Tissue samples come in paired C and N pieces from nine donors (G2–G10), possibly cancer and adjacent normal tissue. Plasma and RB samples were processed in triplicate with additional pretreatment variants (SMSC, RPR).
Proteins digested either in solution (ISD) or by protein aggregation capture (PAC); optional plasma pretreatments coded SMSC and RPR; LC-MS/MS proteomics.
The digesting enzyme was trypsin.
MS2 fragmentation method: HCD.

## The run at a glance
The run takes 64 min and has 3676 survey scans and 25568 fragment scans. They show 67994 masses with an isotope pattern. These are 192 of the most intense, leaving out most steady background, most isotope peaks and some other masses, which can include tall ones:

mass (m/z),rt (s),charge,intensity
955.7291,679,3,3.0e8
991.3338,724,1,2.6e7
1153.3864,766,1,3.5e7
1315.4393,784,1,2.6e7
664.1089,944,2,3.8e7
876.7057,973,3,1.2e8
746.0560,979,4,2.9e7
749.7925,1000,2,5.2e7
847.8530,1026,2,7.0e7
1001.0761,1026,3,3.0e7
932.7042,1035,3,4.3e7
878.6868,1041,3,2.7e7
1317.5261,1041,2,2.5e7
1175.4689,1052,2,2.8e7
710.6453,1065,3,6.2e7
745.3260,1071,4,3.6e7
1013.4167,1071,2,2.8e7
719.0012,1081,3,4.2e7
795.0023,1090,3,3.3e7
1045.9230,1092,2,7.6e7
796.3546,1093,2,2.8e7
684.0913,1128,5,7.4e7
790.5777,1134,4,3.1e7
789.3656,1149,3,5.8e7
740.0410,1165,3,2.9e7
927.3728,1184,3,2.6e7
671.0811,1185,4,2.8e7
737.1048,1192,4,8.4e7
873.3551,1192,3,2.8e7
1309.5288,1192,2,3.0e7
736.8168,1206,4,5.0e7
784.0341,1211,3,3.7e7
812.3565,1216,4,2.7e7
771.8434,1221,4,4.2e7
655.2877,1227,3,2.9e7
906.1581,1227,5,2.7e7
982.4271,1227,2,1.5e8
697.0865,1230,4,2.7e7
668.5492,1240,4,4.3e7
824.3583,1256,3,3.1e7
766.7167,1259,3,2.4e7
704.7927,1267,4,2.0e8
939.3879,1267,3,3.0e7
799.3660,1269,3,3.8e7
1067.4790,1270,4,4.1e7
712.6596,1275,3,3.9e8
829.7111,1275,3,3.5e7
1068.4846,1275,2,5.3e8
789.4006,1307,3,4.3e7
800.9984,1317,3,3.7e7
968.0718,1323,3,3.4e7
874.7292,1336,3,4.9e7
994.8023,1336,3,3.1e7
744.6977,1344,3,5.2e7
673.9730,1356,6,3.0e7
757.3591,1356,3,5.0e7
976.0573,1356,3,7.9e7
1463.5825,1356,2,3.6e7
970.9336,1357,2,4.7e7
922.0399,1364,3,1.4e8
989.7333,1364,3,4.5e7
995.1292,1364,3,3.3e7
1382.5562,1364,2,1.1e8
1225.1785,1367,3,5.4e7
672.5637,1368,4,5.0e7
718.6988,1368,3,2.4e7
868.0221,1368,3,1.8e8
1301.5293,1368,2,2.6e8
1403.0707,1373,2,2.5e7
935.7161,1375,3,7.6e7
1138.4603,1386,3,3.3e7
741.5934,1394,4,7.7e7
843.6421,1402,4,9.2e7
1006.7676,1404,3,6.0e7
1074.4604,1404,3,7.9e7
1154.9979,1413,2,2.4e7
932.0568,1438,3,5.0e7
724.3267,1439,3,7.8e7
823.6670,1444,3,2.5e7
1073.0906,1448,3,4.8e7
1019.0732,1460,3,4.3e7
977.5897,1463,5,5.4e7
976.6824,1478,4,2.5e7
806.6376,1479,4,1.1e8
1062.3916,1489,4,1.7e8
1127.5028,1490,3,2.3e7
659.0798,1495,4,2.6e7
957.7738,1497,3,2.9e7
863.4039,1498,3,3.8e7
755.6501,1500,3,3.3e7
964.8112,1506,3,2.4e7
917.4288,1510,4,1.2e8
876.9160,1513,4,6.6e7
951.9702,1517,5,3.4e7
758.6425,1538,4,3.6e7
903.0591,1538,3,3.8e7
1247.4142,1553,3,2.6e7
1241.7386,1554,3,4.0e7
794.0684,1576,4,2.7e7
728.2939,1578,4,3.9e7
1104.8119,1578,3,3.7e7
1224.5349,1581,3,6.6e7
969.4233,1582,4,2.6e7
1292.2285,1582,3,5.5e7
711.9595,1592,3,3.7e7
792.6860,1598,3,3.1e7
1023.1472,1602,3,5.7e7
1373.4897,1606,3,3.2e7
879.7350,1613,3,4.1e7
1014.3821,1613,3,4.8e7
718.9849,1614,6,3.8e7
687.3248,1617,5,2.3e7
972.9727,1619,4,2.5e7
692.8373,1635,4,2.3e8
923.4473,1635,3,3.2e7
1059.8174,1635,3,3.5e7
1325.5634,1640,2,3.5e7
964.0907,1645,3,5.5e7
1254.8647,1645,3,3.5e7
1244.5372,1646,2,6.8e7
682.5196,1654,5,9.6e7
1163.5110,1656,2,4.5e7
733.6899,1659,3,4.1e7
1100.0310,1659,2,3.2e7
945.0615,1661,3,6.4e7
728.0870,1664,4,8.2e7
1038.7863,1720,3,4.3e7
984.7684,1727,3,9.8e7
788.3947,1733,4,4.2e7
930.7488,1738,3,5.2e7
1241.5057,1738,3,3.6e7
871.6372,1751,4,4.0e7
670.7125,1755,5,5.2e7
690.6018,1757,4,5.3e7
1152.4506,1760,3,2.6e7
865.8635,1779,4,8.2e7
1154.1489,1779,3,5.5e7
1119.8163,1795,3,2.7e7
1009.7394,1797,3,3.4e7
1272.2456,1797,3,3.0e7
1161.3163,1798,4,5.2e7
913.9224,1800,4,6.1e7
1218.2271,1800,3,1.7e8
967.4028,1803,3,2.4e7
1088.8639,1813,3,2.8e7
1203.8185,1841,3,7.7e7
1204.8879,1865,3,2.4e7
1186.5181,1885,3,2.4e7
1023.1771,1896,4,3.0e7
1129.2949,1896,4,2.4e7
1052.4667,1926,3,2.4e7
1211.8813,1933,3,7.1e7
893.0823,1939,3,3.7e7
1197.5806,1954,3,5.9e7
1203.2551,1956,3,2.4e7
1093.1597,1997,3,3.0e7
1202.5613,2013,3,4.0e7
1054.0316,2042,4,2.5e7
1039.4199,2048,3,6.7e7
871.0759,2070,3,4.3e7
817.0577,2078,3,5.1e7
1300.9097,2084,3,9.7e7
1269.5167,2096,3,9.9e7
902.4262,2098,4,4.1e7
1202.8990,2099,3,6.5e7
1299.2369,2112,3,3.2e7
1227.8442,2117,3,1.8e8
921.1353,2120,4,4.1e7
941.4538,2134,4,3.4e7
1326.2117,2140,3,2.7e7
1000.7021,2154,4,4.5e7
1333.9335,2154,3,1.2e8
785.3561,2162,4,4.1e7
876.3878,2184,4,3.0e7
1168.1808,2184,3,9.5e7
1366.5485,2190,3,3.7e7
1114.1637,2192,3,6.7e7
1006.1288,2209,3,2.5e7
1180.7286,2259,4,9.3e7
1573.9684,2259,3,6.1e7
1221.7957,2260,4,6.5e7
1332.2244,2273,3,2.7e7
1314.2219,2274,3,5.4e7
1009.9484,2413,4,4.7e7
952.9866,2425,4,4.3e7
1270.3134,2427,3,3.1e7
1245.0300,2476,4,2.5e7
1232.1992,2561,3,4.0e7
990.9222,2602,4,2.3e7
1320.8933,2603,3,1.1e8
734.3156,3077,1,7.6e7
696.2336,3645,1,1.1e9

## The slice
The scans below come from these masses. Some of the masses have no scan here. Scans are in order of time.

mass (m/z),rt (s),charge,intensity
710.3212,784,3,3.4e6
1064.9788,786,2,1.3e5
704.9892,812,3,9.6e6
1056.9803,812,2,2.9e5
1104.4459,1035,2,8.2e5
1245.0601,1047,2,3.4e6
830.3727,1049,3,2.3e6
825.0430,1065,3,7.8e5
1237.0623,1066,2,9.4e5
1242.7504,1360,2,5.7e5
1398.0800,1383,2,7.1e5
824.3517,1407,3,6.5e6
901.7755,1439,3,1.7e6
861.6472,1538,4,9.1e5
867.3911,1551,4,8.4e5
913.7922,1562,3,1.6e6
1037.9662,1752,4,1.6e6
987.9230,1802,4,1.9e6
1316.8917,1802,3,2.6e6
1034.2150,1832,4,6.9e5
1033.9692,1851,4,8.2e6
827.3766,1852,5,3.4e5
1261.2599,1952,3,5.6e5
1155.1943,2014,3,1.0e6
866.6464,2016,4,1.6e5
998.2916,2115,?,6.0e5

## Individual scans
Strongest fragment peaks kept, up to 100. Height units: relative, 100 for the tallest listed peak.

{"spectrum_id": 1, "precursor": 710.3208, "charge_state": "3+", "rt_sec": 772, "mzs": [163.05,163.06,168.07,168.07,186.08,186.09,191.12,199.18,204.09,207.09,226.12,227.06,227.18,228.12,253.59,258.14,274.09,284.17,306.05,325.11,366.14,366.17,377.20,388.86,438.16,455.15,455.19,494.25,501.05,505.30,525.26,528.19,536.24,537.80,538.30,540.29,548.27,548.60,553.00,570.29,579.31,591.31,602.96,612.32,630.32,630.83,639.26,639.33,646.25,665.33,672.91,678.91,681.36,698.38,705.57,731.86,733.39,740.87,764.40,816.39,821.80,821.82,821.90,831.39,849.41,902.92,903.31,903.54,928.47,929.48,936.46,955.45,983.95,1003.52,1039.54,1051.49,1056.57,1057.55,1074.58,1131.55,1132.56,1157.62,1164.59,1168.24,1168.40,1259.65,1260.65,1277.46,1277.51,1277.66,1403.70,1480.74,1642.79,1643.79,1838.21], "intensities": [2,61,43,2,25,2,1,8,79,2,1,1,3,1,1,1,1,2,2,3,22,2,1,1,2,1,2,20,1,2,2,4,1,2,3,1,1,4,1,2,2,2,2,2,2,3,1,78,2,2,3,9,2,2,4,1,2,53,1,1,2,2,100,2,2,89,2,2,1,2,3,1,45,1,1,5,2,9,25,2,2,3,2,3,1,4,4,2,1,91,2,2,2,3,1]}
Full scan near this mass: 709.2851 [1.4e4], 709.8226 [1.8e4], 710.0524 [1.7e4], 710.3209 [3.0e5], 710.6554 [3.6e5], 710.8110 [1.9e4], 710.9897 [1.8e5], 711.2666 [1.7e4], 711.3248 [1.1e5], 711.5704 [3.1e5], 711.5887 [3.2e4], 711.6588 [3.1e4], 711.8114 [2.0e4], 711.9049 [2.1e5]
Interpreted peaks:
ion	m/z
Y3++	821.90
Y1	1277.66
Y4++	902.92
HexNAc oxonium	204.09
Y1++	639.33
Y2++	740.87
Y5++	983.95
HexNAc-2H2O oxonium	168.07
HexNAc-H2O oxonium	186.08
Y0	1074.58
HexHexNAc oxonium	366.14
Y2+++	494.25
a2	199.18
Hex2HexNAc oxonium	528.19
b2	227.18
Y3 isotope	1643.79
y4	505.30
y6	733.39
Y2	1480.74
Y0++	537.80
b5	570.29
Y3	1642.79
b6-NH3	681.36
y7-NH3	831.39
b6	698.38
y3	377.20
b8	928.47
Y3+++	548.27
y2-H2O	258.14
ID: LIDNN[+1054.3700]KTEK - 0.90

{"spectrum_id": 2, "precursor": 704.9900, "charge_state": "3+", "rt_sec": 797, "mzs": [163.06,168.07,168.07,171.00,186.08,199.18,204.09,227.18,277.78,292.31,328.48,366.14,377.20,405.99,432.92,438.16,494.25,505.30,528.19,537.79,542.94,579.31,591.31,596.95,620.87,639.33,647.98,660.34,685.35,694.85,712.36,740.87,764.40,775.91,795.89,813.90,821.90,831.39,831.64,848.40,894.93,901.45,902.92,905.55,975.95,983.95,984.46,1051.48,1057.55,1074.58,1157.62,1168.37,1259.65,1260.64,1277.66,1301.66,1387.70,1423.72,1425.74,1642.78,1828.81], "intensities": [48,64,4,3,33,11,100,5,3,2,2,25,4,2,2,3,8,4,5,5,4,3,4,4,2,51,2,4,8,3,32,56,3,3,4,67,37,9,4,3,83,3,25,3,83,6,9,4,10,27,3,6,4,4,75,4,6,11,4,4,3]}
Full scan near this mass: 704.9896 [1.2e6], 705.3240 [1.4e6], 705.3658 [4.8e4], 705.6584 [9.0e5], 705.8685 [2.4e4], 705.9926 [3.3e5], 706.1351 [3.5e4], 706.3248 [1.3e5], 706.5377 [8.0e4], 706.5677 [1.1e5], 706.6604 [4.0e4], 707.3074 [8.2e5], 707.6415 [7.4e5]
Interpreted peaks:
ion	m/z
HexNAc oxonium	204.09
Y1	1277.66
Y2+Fuc++	813.90
HexNAc-2H2O oxonium	168.07
Y2++	740.87
Y1++	639.33
Y3++	821.90
HexNAc-H2O oxonium	186.08
Y1+Fuc++	712.36
Y0	1074.58
HexHexNAc oxonium	366.14
Y4++	902.92
a2	199.18
Y1+Fuc	1423.72
Y5++ isotope	984.46
y7-NH3	831.39
Y2+++	494.25
Y5++	983.95
Y0++	537.79
b2	227.18
Hex2HexNAc oxonium	528.19
y4	505.30
y3	377.20
Y3	1642.78
Y2+Fuc+++	542.94
y7	848.40
ID: LIDNN[+1038.3751]KTEK - 0.90

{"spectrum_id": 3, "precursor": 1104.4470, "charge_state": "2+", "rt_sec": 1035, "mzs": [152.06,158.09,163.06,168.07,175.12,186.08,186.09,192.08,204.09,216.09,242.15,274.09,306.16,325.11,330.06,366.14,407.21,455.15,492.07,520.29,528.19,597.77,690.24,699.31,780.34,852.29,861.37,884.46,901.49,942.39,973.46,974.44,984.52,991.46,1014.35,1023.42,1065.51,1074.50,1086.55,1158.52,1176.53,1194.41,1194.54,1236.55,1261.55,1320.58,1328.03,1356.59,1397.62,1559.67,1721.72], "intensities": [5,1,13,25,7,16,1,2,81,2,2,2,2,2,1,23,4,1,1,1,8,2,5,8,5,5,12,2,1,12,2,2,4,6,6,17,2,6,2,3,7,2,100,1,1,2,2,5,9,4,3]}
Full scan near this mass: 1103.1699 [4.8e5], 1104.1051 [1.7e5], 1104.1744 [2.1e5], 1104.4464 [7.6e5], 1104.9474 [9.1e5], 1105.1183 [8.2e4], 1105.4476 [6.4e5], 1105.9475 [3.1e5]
Interpreted peaks:
ion	m/z
Y1	1194.54
HexNAc oxonium	204.09
HexNAc-2H2O oxonium	168.07
HexHexNAc oxonium	366.14
HexNAc-H2O oxonium	186.08
Y5++	942.39
Y4++	861.37
Y2	1397.62
Y2++	699.31
Hex2HexNAc oxonium	528.19
y1	175.12
Y0	991.46
Y3++	780.34
Y3	1559.67
y3	407.21
Y4	1721.72
Y1++	597.77
y2	306.16
y1-NH3	158.09
b4-NH3	455.15
y4	520.29
ID: ENNN[+1216.4229]ITMR - 0.90

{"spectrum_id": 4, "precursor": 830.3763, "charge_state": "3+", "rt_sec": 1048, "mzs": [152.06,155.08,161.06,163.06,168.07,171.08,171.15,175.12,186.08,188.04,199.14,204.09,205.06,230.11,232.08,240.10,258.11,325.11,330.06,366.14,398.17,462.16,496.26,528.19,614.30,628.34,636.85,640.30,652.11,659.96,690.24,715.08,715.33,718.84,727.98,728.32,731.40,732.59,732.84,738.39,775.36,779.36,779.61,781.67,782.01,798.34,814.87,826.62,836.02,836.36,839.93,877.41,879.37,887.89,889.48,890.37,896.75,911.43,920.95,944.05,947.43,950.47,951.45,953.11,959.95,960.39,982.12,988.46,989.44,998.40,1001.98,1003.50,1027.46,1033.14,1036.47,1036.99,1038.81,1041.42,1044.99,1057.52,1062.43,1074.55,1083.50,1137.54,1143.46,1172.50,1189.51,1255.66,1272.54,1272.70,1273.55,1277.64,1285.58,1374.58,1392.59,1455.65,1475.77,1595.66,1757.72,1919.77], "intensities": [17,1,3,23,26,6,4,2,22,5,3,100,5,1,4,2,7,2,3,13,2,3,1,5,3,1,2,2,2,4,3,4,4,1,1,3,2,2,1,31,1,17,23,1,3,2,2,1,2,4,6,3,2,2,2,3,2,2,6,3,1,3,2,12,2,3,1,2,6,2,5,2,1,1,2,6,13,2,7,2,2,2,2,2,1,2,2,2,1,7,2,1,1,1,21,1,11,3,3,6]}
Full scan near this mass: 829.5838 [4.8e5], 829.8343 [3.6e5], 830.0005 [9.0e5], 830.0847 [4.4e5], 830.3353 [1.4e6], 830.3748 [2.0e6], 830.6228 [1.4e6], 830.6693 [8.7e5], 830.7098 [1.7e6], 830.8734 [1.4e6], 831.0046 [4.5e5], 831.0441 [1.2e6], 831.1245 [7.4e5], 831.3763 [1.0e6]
Interpreted peaks:
ion	m/z
HexNAc oxonium	204.09
Y1++	738.39
HexNAc-2H2O oxonium	168.07
HexNAc-H2O oxonium	186.08
HexHexNAc oxonium	366.14
Y1	1475.77
Y0	1272.70
Y3++	920.95
Y2++	839.93
Y4++	1001.98
Hex2HexNAc oxonium	528.19
a2	171.15
Y3+++	614.30
b2	199.14
Y0++	636.85
y10	1003.50
y7	731.40
y9	889.48
y11	1074.55
y11-NH3	1057.52
int. TQ	230.11
ID: VVAN[+1216.4229]GTGTQGQLK - 0.90

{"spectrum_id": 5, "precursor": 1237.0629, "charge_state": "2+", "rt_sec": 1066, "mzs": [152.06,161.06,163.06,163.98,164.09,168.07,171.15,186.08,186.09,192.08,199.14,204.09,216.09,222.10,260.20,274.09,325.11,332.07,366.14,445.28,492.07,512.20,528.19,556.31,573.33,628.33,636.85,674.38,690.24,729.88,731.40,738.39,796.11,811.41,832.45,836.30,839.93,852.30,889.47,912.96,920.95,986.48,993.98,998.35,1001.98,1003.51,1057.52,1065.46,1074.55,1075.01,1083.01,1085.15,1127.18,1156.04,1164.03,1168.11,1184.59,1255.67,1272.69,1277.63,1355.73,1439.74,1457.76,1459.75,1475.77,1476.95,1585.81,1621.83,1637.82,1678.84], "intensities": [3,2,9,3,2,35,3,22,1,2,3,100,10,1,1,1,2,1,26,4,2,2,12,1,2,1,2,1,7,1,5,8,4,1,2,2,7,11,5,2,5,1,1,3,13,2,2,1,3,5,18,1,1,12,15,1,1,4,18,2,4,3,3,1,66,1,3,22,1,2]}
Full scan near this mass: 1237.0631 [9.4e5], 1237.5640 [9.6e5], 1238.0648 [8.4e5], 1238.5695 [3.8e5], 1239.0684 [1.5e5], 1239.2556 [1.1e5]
Interpreted peaks:
ion	m/z
HexNAc oxonium	204.09
Y1	1475.77
HexNAc-2H2O oxonium	168.07
HexHexNAc oxonium	366.14
HexNAc-H2O oxonium	186.08
Y1+Fuc	1621.83
Y5++	1083.01
Y0	1272.69
Y4++	1001.98
Hex2HexNAc oxonium	528.19
Y1++	738.39
Y2++	839.93
y9	889.47
y7	731.40
Y3++	920.95
y4	445.28
y11	1074.55
a2	171.15
b2	199.14
y5	573.33
y10	1003.51
HexHexNAcFuc oxonium	512.20
y8	832.45
Y2+Fuc++	912.96
y11-NH3	1057.52
Y0++	636.85
Y2	1678.84
y6	674.38
y5-NH3	556.31
y2	260.20
int. AN	186.09
y10-NH3	986.48
ID: VVAN[+1200.4280]GTGTQGQLK - 0.90

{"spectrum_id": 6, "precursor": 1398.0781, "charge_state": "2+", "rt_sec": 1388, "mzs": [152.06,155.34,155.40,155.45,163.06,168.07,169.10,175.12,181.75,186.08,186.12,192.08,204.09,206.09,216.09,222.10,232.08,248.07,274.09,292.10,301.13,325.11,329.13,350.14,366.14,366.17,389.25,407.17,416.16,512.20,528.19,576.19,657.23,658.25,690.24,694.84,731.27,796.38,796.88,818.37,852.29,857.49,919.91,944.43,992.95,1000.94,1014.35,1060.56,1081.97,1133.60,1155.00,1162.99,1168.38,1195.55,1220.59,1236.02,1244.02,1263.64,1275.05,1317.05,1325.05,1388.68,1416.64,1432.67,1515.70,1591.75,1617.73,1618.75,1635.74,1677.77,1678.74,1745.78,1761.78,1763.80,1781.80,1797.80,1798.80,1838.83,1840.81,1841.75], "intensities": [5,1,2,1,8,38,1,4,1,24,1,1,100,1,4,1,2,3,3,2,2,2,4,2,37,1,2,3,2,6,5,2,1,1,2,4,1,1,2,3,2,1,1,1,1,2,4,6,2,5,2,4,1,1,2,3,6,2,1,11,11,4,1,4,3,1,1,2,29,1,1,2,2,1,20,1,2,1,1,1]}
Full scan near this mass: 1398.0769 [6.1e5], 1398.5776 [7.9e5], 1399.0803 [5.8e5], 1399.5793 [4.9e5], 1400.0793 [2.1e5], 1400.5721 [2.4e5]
Interpreted peaks:
ion	m/z
HexNAc oxonium	204.09
HexNAc-2H2O oxonium	168.07
HexHexNAc oxonium	366.14
Y1	1635.74
HexNAc-H2O oxonium	186.08
Y1+Fuc	1781.80
HexHexNAcFuc oxonium	512.20
Hex2HexNAc oxonium	528.19
int. C[+57.0215]PA	329.13
Y0	1432.67
y1	175.12
Y5++	1162.99
b2	248.07
Y1++	818.37
Y3++	1000.94
Y4++	1081.97
y3	389.25
b4	416.16
b5	576.19
Y2++	919.91
Y2+Fuc++	992.95
int. PA	169.10
Y2	1838.83
ID: SC[+57.0215]PAC[+57.0215]PGSNITIR plus an N-glycan near 1362 Da; its composition is open - 0.90

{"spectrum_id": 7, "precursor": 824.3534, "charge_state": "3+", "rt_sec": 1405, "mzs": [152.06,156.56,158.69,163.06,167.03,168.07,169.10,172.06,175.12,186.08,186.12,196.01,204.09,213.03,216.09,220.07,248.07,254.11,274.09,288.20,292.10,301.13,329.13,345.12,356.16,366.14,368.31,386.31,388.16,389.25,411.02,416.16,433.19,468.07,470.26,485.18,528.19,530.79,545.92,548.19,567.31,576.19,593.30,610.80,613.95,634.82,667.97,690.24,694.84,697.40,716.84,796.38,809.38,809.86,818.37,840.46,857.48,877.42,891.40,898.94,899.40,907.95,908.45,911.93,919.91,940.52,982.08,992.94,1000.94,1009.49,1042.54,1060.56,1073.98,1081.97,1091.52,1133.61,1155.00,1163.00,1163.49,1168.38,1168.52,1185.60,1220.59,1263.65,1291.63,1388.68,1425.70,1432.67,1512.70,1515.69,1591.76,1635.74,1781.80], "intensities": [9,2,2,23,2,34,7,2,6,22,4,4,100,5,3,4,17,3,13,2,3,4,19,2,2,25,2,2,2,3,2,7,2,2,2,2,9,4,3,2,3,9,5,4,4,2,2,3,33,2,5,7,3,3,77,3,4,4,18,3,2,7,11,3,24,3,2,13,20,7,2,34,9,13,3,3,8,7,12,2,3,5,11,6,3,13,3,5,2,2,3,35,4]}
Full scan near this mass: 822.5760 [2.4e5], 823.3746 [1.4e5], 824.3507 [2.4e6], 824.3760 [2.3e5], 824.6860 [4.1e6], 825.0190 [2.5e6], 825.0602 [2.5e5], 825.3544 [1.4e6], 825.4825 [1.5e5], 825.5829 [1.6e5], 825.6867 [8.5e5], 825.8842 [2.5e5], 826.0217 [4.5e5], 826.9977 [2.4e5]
Interpreted peaks:
ion	m/z
HexNAc oxonium	204.09
Y1++	818.37
Y1	1635.74
HexNAc-2H2O oxonium	168.07
HexHexNAc oxonium	366.14
Y2++	919.91
HexNAc-H2O oxonium	186.08
Y3++	1000.94
int. C[+57.0215]PA	329.13
Y1+Fuc++	891.40
b2	248.07
Y4++	1081.97
Y2+Fuc++	992.94
Y5++ isotope	1163.49
b5	576.19
Hex2HexNAc oxonium	528.19
b4	416.16
int. PA	169.10
Y5++	1163.00
y1	175.12
Y0++	716.84
y11++	593.30
Y0	1432.67
y11	1185.60
a2	220.07
y8	857.48
Y1+Fuc	1781.80
y3-H2O++	186.12
Y1+++	545.92
y3	389.25
y8-NH3	840.46
b3	345.12
int. PGSN	356.16
y2	288.20
a4	388.16
ID: SC[+57.0215]PAC[+57.0215]PGSNITIR, glycosylated (about 1038 Da of glycan, composition uncertain) - 0.90

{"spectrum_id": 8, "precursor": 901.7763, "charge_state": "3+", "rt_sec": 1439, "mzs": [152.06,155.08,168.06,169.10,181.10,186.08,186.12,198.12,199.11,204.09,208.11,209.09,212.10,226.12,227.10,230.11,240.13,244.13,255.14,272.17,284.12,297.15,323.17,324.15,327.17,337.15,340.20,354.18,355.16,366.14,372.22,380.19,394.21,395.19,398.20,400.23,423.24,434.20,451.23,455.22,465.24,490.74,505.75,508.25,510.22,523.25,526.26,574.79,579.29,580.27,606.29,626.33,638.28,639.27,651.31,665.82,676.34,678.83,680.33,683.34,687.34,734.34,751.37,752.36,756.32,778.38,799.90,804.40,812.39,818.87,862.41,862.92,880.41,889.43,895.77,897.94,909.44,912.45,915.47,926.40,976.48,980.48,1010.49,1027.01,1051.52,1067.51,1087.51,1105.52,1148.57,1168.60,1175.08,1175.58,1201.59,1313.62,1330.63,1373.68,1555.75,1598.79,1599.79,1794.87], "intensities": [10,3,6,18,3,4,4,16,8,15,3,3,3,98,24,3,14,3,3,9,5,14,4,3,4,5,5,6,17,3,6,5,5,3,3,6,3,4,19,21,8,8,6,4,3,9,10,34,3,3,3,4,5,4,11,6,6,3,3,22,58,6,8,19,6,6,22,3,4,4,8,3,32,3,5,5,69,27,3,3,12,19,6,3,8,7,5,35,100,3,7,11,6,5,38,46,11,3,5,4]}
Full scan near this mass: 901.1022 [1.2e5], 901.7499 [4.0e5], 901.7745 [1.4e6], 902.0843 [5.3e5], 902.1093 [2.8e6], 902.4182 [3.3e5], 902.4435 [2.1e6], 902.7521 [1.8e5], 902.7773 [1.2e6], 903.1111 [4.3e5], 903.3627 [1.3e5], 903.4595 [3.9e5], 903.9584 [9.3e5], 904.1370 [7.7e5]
Interpreted peaks:
ion	m/z
y11	1148.57
b3	226.12
y8	909.44
y13++	687.34
y13	1373.68
b13	1330.63
b11	1105.52
y11++	574.79
b9	880.41
y17++	912.45
int. PE	227.10
y6	683.34
y15++	799.90
y8++	455.22
y9	980.48
b8	752.36
int. QPQP	451.23
int. AP	169.10
b4	355.16
a3	198.12
int. PAQ	297.15
int. PAA	240.13
y18++	976.48
y22++ isotope	1175.58
b7	651.31
b15	1555.75
y10++	526.26
b6	523.25
y2	272.17
int. PE-CO	199.11
y9++	490.74
y10	1051.52
b9-H2O	862.41
int. PQPAA	465.24
y14++	751.37
y22++	1175.08
int. PQPQPQ	676.34
y3	400.23
int. QPQ	354.18
b8-H2O	734.34
int. PQPA	394.21
b4-H2O	337.15
int. PEGPEQ	638.28
int. PEG	284.12
y15 isotope	1599.79
prec-H2O+++	895.77
b13-NH3	1313.62
b11-H2O	1087.51
a4	327.17
b5-H2O	434.20
b18	1794.87
y5	626.33
y7	812.39
int. PQP	323.17
y15	1598.79
y19++	1027.01
int. GP	155.08
int. APEP	395.19
int. PAQT	398.20
y13-NH3++	678.83
int. PEP	324.15
b3-H2O	208.11
int. QT-H2O	212.10
int. PE-H2O	209.09
y2-NH3	255.14
int. QT	230.11
int. PEGPE	510.22
ID: GAPEPAQTQPQPQPQPAAPEGPEQPR - 0.98

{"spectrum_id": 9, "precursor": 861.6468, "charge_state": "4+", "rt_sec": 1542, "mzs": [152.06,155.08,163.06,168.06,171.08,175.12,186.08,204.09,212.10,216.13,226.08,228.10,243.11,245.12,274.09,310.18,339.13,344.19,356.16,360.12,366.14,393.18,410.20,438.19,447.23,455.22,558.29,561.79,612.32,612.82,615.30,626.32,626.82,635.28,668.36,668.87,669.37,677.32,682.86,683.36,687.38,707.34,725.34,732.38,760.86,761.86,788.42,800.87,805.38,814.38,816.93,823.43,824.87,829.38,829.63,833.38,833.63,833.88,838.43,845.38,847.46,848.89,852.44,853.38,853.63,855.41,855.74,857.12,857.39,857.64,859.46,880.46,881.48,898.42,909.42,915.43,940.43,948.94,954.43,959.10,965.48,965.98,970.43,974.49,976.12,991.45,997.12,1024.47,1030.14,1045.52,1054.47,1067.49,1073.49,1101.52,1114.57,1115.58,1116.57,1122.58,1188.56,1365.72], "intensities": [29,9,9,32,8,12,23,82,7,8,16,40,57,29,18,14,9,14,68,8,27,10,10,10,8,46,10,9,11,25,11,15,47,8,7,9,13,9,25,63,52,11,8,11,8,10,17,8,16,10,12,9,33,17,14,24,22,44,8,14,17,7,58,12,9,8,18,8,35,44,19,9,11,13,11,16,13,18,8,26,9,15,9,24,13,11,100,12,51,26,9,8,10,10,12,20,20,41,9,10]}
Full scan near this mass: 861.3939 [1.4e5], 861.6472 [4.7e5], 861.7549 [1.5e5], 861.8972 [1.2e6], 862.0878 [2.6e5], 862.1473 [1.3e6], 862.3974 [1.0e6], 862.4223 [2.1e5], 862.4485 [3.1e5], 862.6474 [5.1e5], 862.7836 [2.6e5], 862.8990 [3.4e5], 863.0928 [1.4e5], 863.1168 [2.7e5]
Interpreted peaks:
ion	m/z
y26+++	997.12
b3	356.16
int. GNA	243.11
y27+++	1030.14
b4	455.22
prec-NH3++++ isotope	857.64
y29++++ 2nd isotope	833.88
b2	228.10
prec-NH3++++	857.39
y14++	824.87
y25+++	959.10
y29++++	833.38
y29++++ isotope	833.63
y7	915.43
y21+++	845.38
y2	310.18
b16++	898.42
y6	814.38
y9	1101.52
b4-NH3	438.19
y5	677.32
y10	1188.56
b3-NH3	339.13
y3	447.23
b14-NH3++	760.86
int. PM[+15.9949]D	360.12
ID: [+42.0106]-ANQVNGNAVQLKEEEEPM[+15.9949]DTSSVTHTEHYK - 0.90

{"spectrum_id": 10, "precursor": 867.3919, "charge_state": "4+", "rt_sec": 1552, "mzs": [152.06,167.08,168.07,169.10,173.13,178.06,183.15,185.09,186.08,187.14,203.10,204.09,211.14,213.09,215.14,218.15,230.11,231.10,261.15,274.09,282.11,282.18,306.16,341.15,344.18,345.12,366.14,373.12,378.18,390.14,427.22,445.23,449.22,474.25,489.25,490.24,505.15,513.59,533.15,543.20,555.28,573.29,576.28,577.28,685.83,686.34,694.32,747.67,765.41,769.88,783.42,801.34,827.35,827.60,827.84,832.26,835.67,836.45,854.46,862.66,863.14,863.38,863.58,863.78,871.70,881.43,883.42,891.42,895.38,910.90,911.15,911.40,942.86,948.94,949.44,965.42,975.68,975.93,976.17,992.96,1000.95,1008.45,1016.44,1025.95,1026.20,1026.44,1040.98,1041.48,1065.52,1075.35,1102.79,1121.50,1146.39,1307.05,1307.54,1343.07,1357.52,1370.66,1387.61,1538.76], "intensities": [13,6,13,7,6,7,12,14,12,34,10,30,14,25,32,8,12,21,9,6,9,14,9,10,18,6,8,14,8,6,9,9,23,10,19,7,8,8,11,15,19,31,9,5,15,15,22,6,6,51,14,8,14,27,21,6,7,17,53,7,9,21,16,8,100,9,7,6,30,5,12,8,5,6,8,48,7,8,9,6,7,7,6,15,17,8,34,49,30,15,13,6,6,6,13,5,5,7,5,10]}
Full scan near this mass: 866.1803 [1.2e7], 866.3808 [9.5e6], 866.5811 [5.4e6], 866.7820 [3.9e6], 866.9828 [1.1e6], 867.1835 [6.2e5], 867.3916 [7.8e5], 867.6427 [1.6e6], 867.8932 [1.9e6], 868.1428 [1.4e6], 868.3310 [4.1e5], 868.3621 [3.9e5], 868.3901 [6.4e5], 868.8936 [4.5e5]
Interpreted peaks:
ion	m/z
y24+++	871.70
b8	854.46
y15++	769.88
y20++ isotope	1041.48
y27+++	965.42
a2	187.14
y20++	1040.98
b2	215.14
b5	573.29
y25+++	895.38
y10	1065.52
int. PD	213.09
y20+++	694.32
prec-NH3++++ isotope	863.38
int. ET	231.10
b5-H2O	555.28
y4	489.25
b3	344.18
b8-H2O	836.45
int. PSDQD	543.20
y13++ isotope	686.34
y13++	685.83
int. PDC[+57.0215]	373.12
b7	783.42
int. PS	185.09
int. PL	211.14
int. PLA	282.18
y24++ isotope	1307.54
int. PL-CO	183.15
int. TQ	230.11
int. PDC[+57.0215]C[+57.0215]	533.15
int. PAPAH	474.25
int. ET-CO	203.10
y15	1538.76
int. QDP	341.15
y8	881.43
int. PAH	306.16
y5	576.28
b4-H2O	427.22
prec-NH3++++	863.14
y2	261.15
b4	445.23
int. C[+57.0215]C[+57.0215]PS	505.15
y18++ isotope	949.44
y15+++	513.59
int. AP	169.10
y13	1370.66
y24++	1307.05
int. C[+57.0215]PS	345.12
b7-H2O	765.41
y21+++	747.67
int. PS-H2O	167.08
y17++	891.42
y18++	948.94
int. PSPHAS	577.28
ID: TLETQPLAPDC[+57.0215]C[+57.0215]PSDQDPAPAHPSPHASPMNK - 0.99

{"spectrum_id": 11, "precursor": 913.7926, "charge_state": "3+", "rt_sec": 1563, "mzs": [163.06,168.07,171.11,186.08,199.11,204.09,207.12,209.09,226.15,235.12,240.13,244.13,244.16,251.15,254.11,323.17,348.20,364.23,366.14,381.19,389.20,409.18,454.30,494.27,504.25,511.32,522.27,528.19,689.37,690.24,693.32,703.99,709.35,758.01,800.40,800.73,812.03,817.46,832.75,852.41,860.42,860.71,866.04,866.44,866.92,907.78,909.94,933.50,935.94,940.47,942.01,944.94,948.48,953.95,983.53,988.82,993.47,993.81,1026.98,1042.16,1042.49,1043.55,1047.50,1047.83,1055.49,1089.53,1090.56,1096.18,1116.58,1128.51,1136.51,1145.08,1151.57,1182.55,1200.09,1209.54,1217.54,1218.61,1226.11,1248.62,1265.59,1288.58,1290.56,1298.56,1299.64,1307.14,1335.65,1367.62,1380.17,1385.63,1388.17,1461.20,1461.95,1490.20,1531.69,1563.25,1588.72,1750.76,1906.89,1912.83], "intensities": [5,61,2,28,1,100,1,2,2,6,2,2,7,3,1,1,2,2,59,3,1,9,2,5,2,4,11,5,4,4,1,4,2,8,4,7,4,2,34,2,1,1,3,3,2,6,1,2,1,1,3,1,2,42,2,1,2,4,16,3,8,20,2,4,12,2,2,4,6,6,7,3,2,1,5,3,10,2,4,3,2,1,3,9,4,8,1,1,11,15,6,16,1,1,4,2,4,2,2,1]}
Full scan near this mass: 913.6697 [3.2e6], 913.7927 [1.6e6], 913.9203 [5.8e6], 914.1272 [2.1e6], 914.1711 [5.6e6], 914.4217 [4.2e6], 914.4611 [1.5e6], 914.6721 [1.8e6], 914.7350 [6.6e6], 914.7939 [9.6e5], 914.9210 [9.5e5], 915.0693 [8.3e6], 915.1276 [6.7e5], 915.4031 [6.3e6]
Interpreted peaks:
ion	m/z
y26+++	832.75
prec-H2O+++	907.78
y25++	1200.09
y6	689.37
y12	1248.62
b3	244.13
y10	1090.56
y24++	1151.57
y7	817.46
y13	1335.65
b4-H2O	323.17
ID: AATPPPSTASAPAAVNSSASADKPLSNMK - 0.80

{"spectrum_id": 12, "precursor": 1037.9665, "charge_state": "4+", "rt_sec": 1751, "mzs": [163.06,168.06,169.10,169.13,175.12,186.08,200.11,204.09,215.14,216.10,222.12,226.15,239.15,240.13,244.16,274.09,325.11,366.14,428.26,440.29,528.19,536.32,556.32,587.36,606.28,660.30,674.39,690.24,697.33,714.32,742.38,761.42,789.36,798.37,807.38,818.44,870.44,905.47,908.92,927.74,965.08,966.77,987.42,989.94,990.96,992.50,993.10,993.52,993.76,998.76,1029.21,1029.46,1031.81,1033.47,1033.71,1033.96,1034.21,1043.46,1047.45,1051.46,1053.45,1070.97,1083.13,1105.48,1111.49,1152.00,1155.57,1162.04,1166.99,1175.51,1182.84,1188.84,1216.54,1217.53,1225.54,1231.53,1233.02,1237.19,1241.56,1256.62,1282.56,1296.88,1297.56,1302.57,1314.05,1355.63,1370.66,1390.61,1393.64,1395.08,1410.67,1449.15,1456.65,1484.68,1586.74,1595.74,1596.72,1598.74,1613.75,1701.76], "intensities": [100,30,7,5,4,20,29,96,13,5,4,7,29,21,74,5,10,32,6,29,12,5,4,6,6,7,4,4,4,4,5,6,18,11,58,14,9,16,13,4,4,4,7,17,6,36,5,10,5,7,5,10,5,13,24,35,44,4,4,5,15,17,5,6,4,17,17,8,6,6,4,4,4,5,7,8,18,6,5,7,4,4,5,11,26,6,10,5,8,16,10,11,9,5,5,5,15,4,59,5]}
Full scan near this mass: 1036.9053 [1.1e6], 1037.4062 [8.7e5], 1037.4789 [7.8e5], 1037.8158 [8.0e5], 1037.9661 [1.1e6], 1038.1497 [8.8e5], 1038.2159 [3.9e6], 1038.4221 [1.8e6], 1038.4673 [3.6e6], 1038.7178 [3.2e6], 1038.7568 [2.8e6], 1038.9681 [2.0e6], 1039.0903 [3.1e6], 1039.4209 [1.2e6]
Interpreted peaks:
ion	m/z
y2	244.16
prec-NH3++++ 2nd isotope	1034.21
y10	992.50
prec-NH3++++ isotope	1033.96
y4	440.29
b2-H2O	239.15
prec-NH3++++	1033.71
b2-NH3	240.13
y22++	1233.02
y11	1155.57
y9	905.47
y8	818.44
prec-H2O++++	1033.47
b36+++	1302.57
y13	1370.66
b3-NH3++	169.10
y12	1256.62
b27+++	998.76
b18++	987.42
y2-H2O	226.15
b34+++	1237.19
y5	587.36
b21-NH3++	1166.99
y7	761.42
b21++	1175.51
b19++	1051.46
y15	1586.74
b14	1484.68
y6	674.39
b22-NH3++	1216.54
b26+++	965.08
ID: QKPATETSMNTASHSLC[+57.0215]EQTM[+15.9949]VNSENTYSSGSSFPVPK - 0.85

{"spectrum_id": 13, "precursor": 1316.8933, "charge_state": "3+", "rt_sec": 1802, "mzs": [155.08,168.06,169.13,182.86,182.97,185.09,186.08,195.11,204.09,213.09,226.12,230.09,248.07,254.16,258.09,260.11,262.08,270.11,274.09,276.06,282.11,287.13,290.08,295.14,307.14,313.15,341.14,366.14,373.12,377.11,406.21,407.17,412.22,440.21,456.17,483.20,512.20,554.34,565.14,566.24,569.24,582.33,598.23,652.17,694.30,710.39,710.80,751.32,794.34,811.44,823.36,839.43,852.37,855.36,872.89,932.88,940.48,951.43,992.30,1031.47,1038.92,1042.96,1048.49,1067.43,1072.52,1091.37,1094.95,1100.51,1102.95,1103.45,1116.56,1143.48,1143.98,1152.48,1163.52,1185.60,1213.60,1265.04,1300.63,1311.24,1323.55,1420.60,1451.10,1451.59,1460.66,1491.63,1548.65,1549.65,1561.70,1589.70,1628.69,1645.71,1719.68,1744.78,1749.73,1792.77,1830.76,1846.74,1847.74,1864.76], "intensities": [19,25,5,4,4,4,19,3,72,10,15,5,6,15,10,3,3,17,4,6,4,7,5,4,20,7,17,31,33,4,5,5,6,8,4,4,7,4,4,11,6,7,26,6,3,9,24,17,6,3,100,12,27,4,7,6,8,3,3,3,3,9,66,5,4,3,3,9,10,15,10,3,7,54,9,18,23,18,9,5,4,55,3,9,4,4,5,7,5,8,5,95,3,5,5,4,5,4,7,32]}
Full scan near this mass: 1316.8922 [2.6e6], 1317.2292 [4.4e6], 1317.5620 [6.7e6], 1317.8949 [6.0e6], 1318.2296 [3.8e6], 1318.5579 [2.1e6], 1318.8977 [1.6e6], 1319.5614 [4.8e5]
Interpreted peaks:
ion	m/z
y15++	823.36
y15	1645.71
y9	1048.49
y12	1420.60
b21++	1152.48
int. C[+57.0215]DP	373.12
b16	1864.76
y7	852.37
int. PGAPC[+57.0215]D	598.23
y12++	710.80
b11	1213.60
y2	307.14
int. PG	155.08
b24++	1265.04
a11	1185.60
int. PDGA	341.14
int. PDG	270.11
y6	751.32
b2	254.16
int. PGA	226.12
b20++ isotope	1103.45
b8	839.43
y4	566.24
int. PC[+57.0215]	258.09
b20++	1102.95
int. DP	213.09
b12	1300.63
b10	1100.51
b27++ isotope	1451.59
y10	1163.52
b7	710.39
y20++	1042.96
b14	1589.70
b9	940.48
int. PDGAV	440.21
y14 isotope	1549.65
b16-NH3	1847.74
b21-NH3++	1143.98
y16++	872.89
int. TGQ	287.13
int. PGAS	313.15
b6	582.33
int. PC[+57.0215]DPV	569.24
int. SC[+57.0215]	248.07
b16++	932.88
int. C[+57.0215]D	276.06
int. C[+57.0215]E	290.08
int. PC[+57.0215]-CO	230.09
a14	1561.70
b19++	1067.43
y14	1548.65
y3	406.21
y15-NH3	1628.69
y16	1744.78
b15	1749.73
y13	1491.63
int. SC[+57.0215]E	377.11
a6	554.34
a10	1072.52
int. C[+57.0215]EC[+57.0215]D	565.14
b16-H2O	1846.74
b13	1460.66
int. DP-CO	185.09
int. PGAPC[+57.0215]	483.20
y11	1323.55
int. TC[+57.0215]	262.08
b27++	1451.10
a8	811.44
b21-H2O++	1143.48
int. C[+57.0215]V	260.11
b18++	1038.92
y5	694.30
y8	951.43
ID: RPGASIQETC[+57.0215]ISC[+57.0215]EC[+57.0215]DPDGAVPGAPC[+57.0215]DPVTGQC[+57.0215]VC[+57.0215]K - 0.99

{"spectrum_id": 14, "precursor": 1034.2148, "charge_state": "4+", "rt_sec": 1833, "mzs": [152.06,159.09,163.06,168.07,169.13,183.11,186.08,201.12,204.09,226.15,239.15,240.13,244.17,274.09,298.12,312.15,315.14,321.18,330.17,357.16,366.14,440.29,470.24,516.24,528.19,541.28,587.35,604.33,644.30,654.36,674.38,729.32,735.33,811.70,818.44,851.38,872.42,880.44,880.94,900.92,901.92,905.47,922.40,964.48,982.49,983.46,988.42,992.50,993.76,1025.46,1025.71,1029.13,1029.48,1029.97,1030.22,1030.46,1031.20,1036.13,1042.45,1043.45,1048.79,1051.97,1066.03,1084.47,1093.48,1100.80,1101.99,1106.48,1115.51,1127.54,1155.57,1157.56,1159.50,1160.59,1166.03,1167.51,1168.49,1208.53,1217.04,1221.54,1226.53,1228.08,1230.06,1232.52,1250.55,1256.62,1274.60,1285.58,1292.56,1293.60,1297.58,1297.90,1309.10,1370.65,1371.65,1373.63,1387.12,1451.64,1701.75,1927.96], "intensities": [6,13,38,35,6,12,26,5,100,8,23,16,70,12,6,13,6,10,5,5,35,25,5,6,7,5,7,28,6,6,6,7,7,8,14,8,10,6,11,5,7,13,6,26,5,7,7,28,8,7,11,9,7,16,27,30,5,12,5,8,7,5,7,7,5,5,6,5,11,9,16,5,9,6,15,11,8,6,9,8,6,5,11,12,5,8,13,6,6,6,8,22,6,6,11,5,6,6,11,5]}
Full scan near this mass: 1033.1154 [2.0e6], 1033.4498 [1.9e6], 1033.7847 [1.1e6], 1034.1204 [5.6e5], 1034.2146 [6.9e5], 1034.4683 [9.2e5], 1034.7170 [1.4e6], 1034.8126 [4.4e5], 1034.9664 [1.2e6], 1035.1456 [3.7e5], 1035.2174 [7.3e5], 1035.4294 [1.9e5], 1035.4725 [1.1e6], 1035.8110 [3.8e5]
Compared with scan 12, the neutral mass is about 15.01 Da lighter. The peaks in common include that scan's y5, y6, y8, y9, y10, y11, y12 and y13. Shifted by that mass, divided by the ion's charge: that scan's b27+++ to 993.76.
Interpreted peaks:
ion	m/z
y2	244.17
prec-NH3++++ 2nd isotope	1030.46
y10	992.50
prec-NH3++++ isotope	1030.22
y4	440.29
b2-H2O	239.15
prec-NH3++++	1029.97
b2-NH3	240.13
y11	1155.57
y8	818.44
y9	905.47
b21++	1167.51
y16	1701.75
b22++	1217.04
y2-H2O	226.15
y12	1256.62
b27+++	993.76
y16++	851.38
b22+++	811.70
y5	587.35
b22-NH3++	1208.53
b20++	1101.99
y13	1370.65
y6	674.38
b20-NH3++	1093.48
y17++	900.92
b19-H2O++	1042.45
ID: QKPATETSMNTASHSLC[+57.0215]EQTMVN[+0.9840]SENTYSSGSSFPVPK - 0.55; or QKPATETSMNTASHSLC[+57.0215]EQTMVNSEN[+0.9840]TYSSGSSFPVPK - 0.35
Positional isomers that this scan does not fully resolve.

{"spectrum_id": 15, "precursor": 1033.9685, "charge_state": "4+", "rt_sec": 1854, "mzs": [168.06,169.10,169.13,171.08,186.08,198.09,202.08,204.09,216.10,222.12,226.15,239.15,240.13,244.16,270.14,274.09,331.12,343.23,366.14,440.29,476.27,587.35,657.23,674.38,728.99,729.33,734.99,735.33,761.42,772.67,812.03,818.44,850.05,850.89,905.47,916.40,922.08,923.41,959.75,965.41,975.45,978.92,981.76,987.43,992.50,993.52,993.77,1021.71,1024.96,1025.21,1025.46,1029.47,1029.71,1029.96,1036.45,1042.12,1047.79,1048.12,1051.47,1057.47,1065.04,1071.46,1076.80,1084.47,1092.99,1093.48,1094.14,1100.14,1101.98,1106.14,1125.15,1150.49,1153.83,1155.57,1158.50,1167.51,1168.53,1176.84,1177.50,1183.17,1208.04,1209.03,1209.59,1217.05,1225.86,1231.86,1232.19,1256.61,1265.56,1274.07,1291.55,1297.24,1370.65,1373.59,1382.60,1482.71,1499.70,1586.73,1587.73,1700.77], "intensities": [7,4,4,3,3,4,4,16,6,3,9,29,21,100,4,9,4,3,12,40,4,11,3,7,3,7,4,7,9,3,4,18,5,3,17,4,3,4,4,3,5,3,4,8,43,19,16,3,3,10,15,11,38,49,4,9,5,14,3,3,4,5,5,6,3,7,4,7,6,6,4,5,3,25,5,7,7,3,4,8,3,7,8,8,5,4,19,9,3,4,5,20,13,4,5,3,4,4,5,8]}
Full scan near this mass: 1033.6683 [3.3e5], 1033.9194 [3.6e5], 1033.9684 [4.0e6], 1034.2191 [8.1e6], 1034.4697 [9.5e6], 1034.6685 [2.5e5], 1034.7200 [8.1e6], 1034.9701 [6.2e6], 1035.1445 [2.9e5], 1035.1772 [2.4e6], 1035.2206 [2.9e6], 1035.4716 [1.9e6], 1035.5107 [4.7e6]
Against scan 12, the neutral mass is about 15.99 Da lighter. Shared peaks include scan 12's y7, y8, y9, y10, y11, y12, y13 and y15. Moved by the same mass, divided by the ion's charge: scan 12's b21++ to 1167.51, b26+++ to 959.75, b34+++ to 1231.86, b36+++ to 1297.24.
Interpreted peaks:
ion	m/z
y2	244.16
prec-NH3++++ isotope	1029.96
y10	992.50
y4	440.29
prec-NH3++++	1029.71
b2-H2O	239.15
y11	1155.57
b2-NH3	240.13
b36+++	1297.24
y8	818.44
y9	905.47
b28+++ isotope	1048.12
y13	1370.65
y5	587.35
prec-H2O++++	1029.47
y12	1256.61
y2-H2O	226.15
y7	761.42
b18++	987.43
y16	1700.77
b22++	1217.05
b21++	1167.51
b20+++ isotope	735.33
b20-NH3++	1093.48
y6	674.38
int. NT	216.10
b20++	1101.98
b21-H2O++	1158.50
b28+++	1047.79
b29+++	1076.80
y15 isotope	1587.73
b20+++	734.99
y15	1586.73
b34+++	1231.86
y14	1499.70
b3-NH3++	169.10
int. NS	202.08
int. PAT	270.14
b26+++	959.75
b23++	1274.07
b25-NH3++	1373.59
int. NSE	331.12
int. NT-H2O	198.09
y16++	850.89
b22-H2O++	1208.04
b18-NH3++	978.92
b23-NH3++	1265.56
b20-H2O++	1092.99
b19++	1051.47
y3	343.23
b32+++	1153.83
ID: QKPATETSMNTASHSLC[+57.0215]EQTMVNSENTYSSGSSFPVPK - 0.99

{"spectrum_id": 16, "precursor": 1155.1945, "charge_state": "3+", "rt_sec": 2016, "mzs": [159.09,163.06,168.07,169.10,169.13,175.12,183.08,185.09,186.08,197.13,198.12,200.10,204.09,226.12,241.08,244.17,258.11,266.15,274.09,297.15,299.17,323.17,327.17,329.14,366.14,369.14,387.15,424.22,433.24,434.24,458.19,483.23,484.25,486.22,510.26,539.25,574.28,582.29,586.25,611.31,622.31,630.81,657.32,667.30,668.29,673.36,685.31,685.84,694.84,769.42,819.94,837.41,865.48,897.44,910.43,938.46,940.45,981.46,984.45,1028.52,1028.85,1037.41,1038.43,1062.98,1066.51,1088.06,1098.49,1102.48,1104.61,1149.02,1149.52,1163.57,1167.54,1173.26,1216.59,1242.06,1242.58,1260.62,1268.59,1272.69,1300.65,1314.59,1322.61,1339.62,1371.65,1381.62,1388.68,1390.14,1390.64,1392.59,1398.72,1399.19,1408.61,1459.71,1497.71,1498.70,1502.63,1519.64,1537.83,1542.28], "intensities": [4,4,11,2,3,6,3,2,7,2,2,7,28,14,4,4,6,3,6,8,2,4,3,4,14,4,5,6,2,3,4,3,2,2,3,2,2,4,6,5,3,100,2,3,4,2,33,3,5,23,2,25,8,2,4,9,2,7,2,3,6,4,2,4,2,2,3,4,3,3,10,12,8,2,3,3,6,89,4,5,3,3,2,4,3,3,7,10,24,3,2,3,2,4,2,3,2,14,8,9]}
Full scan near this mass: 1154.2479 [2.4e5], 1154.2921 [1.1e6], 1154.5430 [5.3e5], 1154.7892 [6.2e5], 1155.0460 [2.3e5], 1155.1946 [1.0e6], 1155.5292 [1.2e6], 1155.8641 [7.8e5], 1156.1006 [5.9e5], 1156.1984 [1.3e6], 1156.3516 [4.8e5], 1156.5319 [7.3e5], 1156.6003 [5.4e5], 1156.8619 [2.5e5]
Interpreted peaks:
ion	m/z
y11++	630.81
y11	1260.62
b6	685.31
y7	837.41
y26++ isotope	1390.64
int. PQ	226.12
y10	1163.57
y26++	1390.14
prec-NH3+++	1149.52
y8	938.46
y5-H2O++	297.15
b10	1167.54
b2	200.10
b9	981.46
y12	1388.68
y1	175.12
int. QE	258.11
int. PPQT	424.22
b5	586.25
int. QEE	387.15
y5	611.31
y12++	694.84
y13	1459.71
b11	1268.59
b3	329.14
b12	1339.62
int. QEE-H2O	369.14
int. QPP	323.17
b8	910.43
b4	458.19
y20++	1062.98
b6-NH3	668.29
y10++	582.29
immonium W	159.09
int. PQT	327.17
y22++	1149.02
y12-NH3	1371.65
b2-NH3	183.08
b14 isotope	1498.70
b6-H2O	667.30
y26-NH3++	1381.62
y12-H2O++	685.84
y23++	1242.06
int. VP-CO	169.13
y21++	1098.49
int. PQAW	483.23
y4	510.26
int. VP	197.13
b14	1497.71
int. EEQV	486.22
int. PQ-CO	198.12
y9	1066.51
b12-NH3	1322.61
a6	657.32
ID: AQEEQVPQAWTAGTSSDSMAQPPQTPETSTFR - 0.99

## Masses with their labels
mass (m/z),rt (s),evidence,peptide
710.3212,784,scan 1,LIDNN[+1054.3700]KTEK
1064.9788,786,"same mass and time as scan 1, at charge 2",LIDNN[+1054.3700]KTEK
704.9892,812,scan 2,LIDNN[+1038.3751]KTEK
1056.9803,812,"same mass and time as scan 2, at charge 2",LIDNN[+1038.3751]KTEK
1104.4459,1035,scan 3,ENNN[+1216.4229]ITMR
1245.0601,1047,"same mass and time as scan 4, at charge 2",VVAN[+1216.4229]GTGTQGQLK
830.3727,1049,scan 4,VVAN[+1216.4229]GTGTQGQLK
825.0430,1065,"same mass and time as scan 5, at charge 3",VVAN[+1200.4280]GTGTQGQLK
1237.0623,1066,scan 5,VVAN[+1200.4280]GTGTQGQLK
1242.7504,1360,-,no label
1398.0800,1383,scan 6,SC[+57.0215]PAC[+57.0215]PGSNITIR plus an N-glycan near 1362 Da; its composition is open
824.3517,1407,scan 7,SC[+57.0215]PAC[+57.0215]PGSNITIR plus an N-glycan near 1038 Da; its composition is open
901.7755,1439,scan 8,GAPEPAQTQPQPQPQPAAPEGPEQPR
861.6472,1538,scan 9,[+42.0106]-ANQVNGNAVQLKEEEEPM[+15.9949]DTSSVTHTEHYK
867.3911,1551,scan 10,TLETQPLAPDC[+57.0215]C[+57.0215]PSDQDPAPAHPSPHASPMNK
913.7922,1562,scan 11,AATPPPSTASAPAAVNSSASADKPLSNMK (uncertain)
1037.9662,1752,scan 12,QKPATETSMNTASHSLC[+57.0215]EQTM[+15.9949]VNSENTYSSGSSFPVPK
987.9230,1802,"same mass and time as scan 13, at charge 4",RPGASIQETC[+57.0215]ISC[+57.0215]EC[+57.0215]DPDGAVPGAPC[+57.0215]DPVTGQC[+57.0215]VC[+57.0215]K
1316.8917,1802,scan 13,RPGASIQETC[+57.0215]ISC[+57.0215]EC[+57.0215]DPDGAVPGAPC[+57.0215]DPVTGQC[+57.0215]VC[+57.0215]K
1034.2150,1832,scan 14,QKPATETSMNTASHSLC[+57.0215]EQTMVN[+0.9840]SENTYSSGSSFPVPK (site uncertain)
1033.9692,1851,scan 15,QKPATETSMNTASHSLC[+57.0215]EQTMVNSENTYSSGSSFPVPK
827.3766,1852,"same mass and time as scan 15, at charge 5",QKPATETSMNTASHSLC[+57.0215]EQTMVNSENTYSSGSSFPVPK
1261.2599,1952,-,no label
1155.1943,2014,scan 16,AQEEQVPQAWTAGTSSDSMAQPPQTPETSTFR
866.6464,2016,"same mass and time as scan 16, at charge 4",AQEEQVPQAWTAGTSSDSMAQPPQTPETSTFR
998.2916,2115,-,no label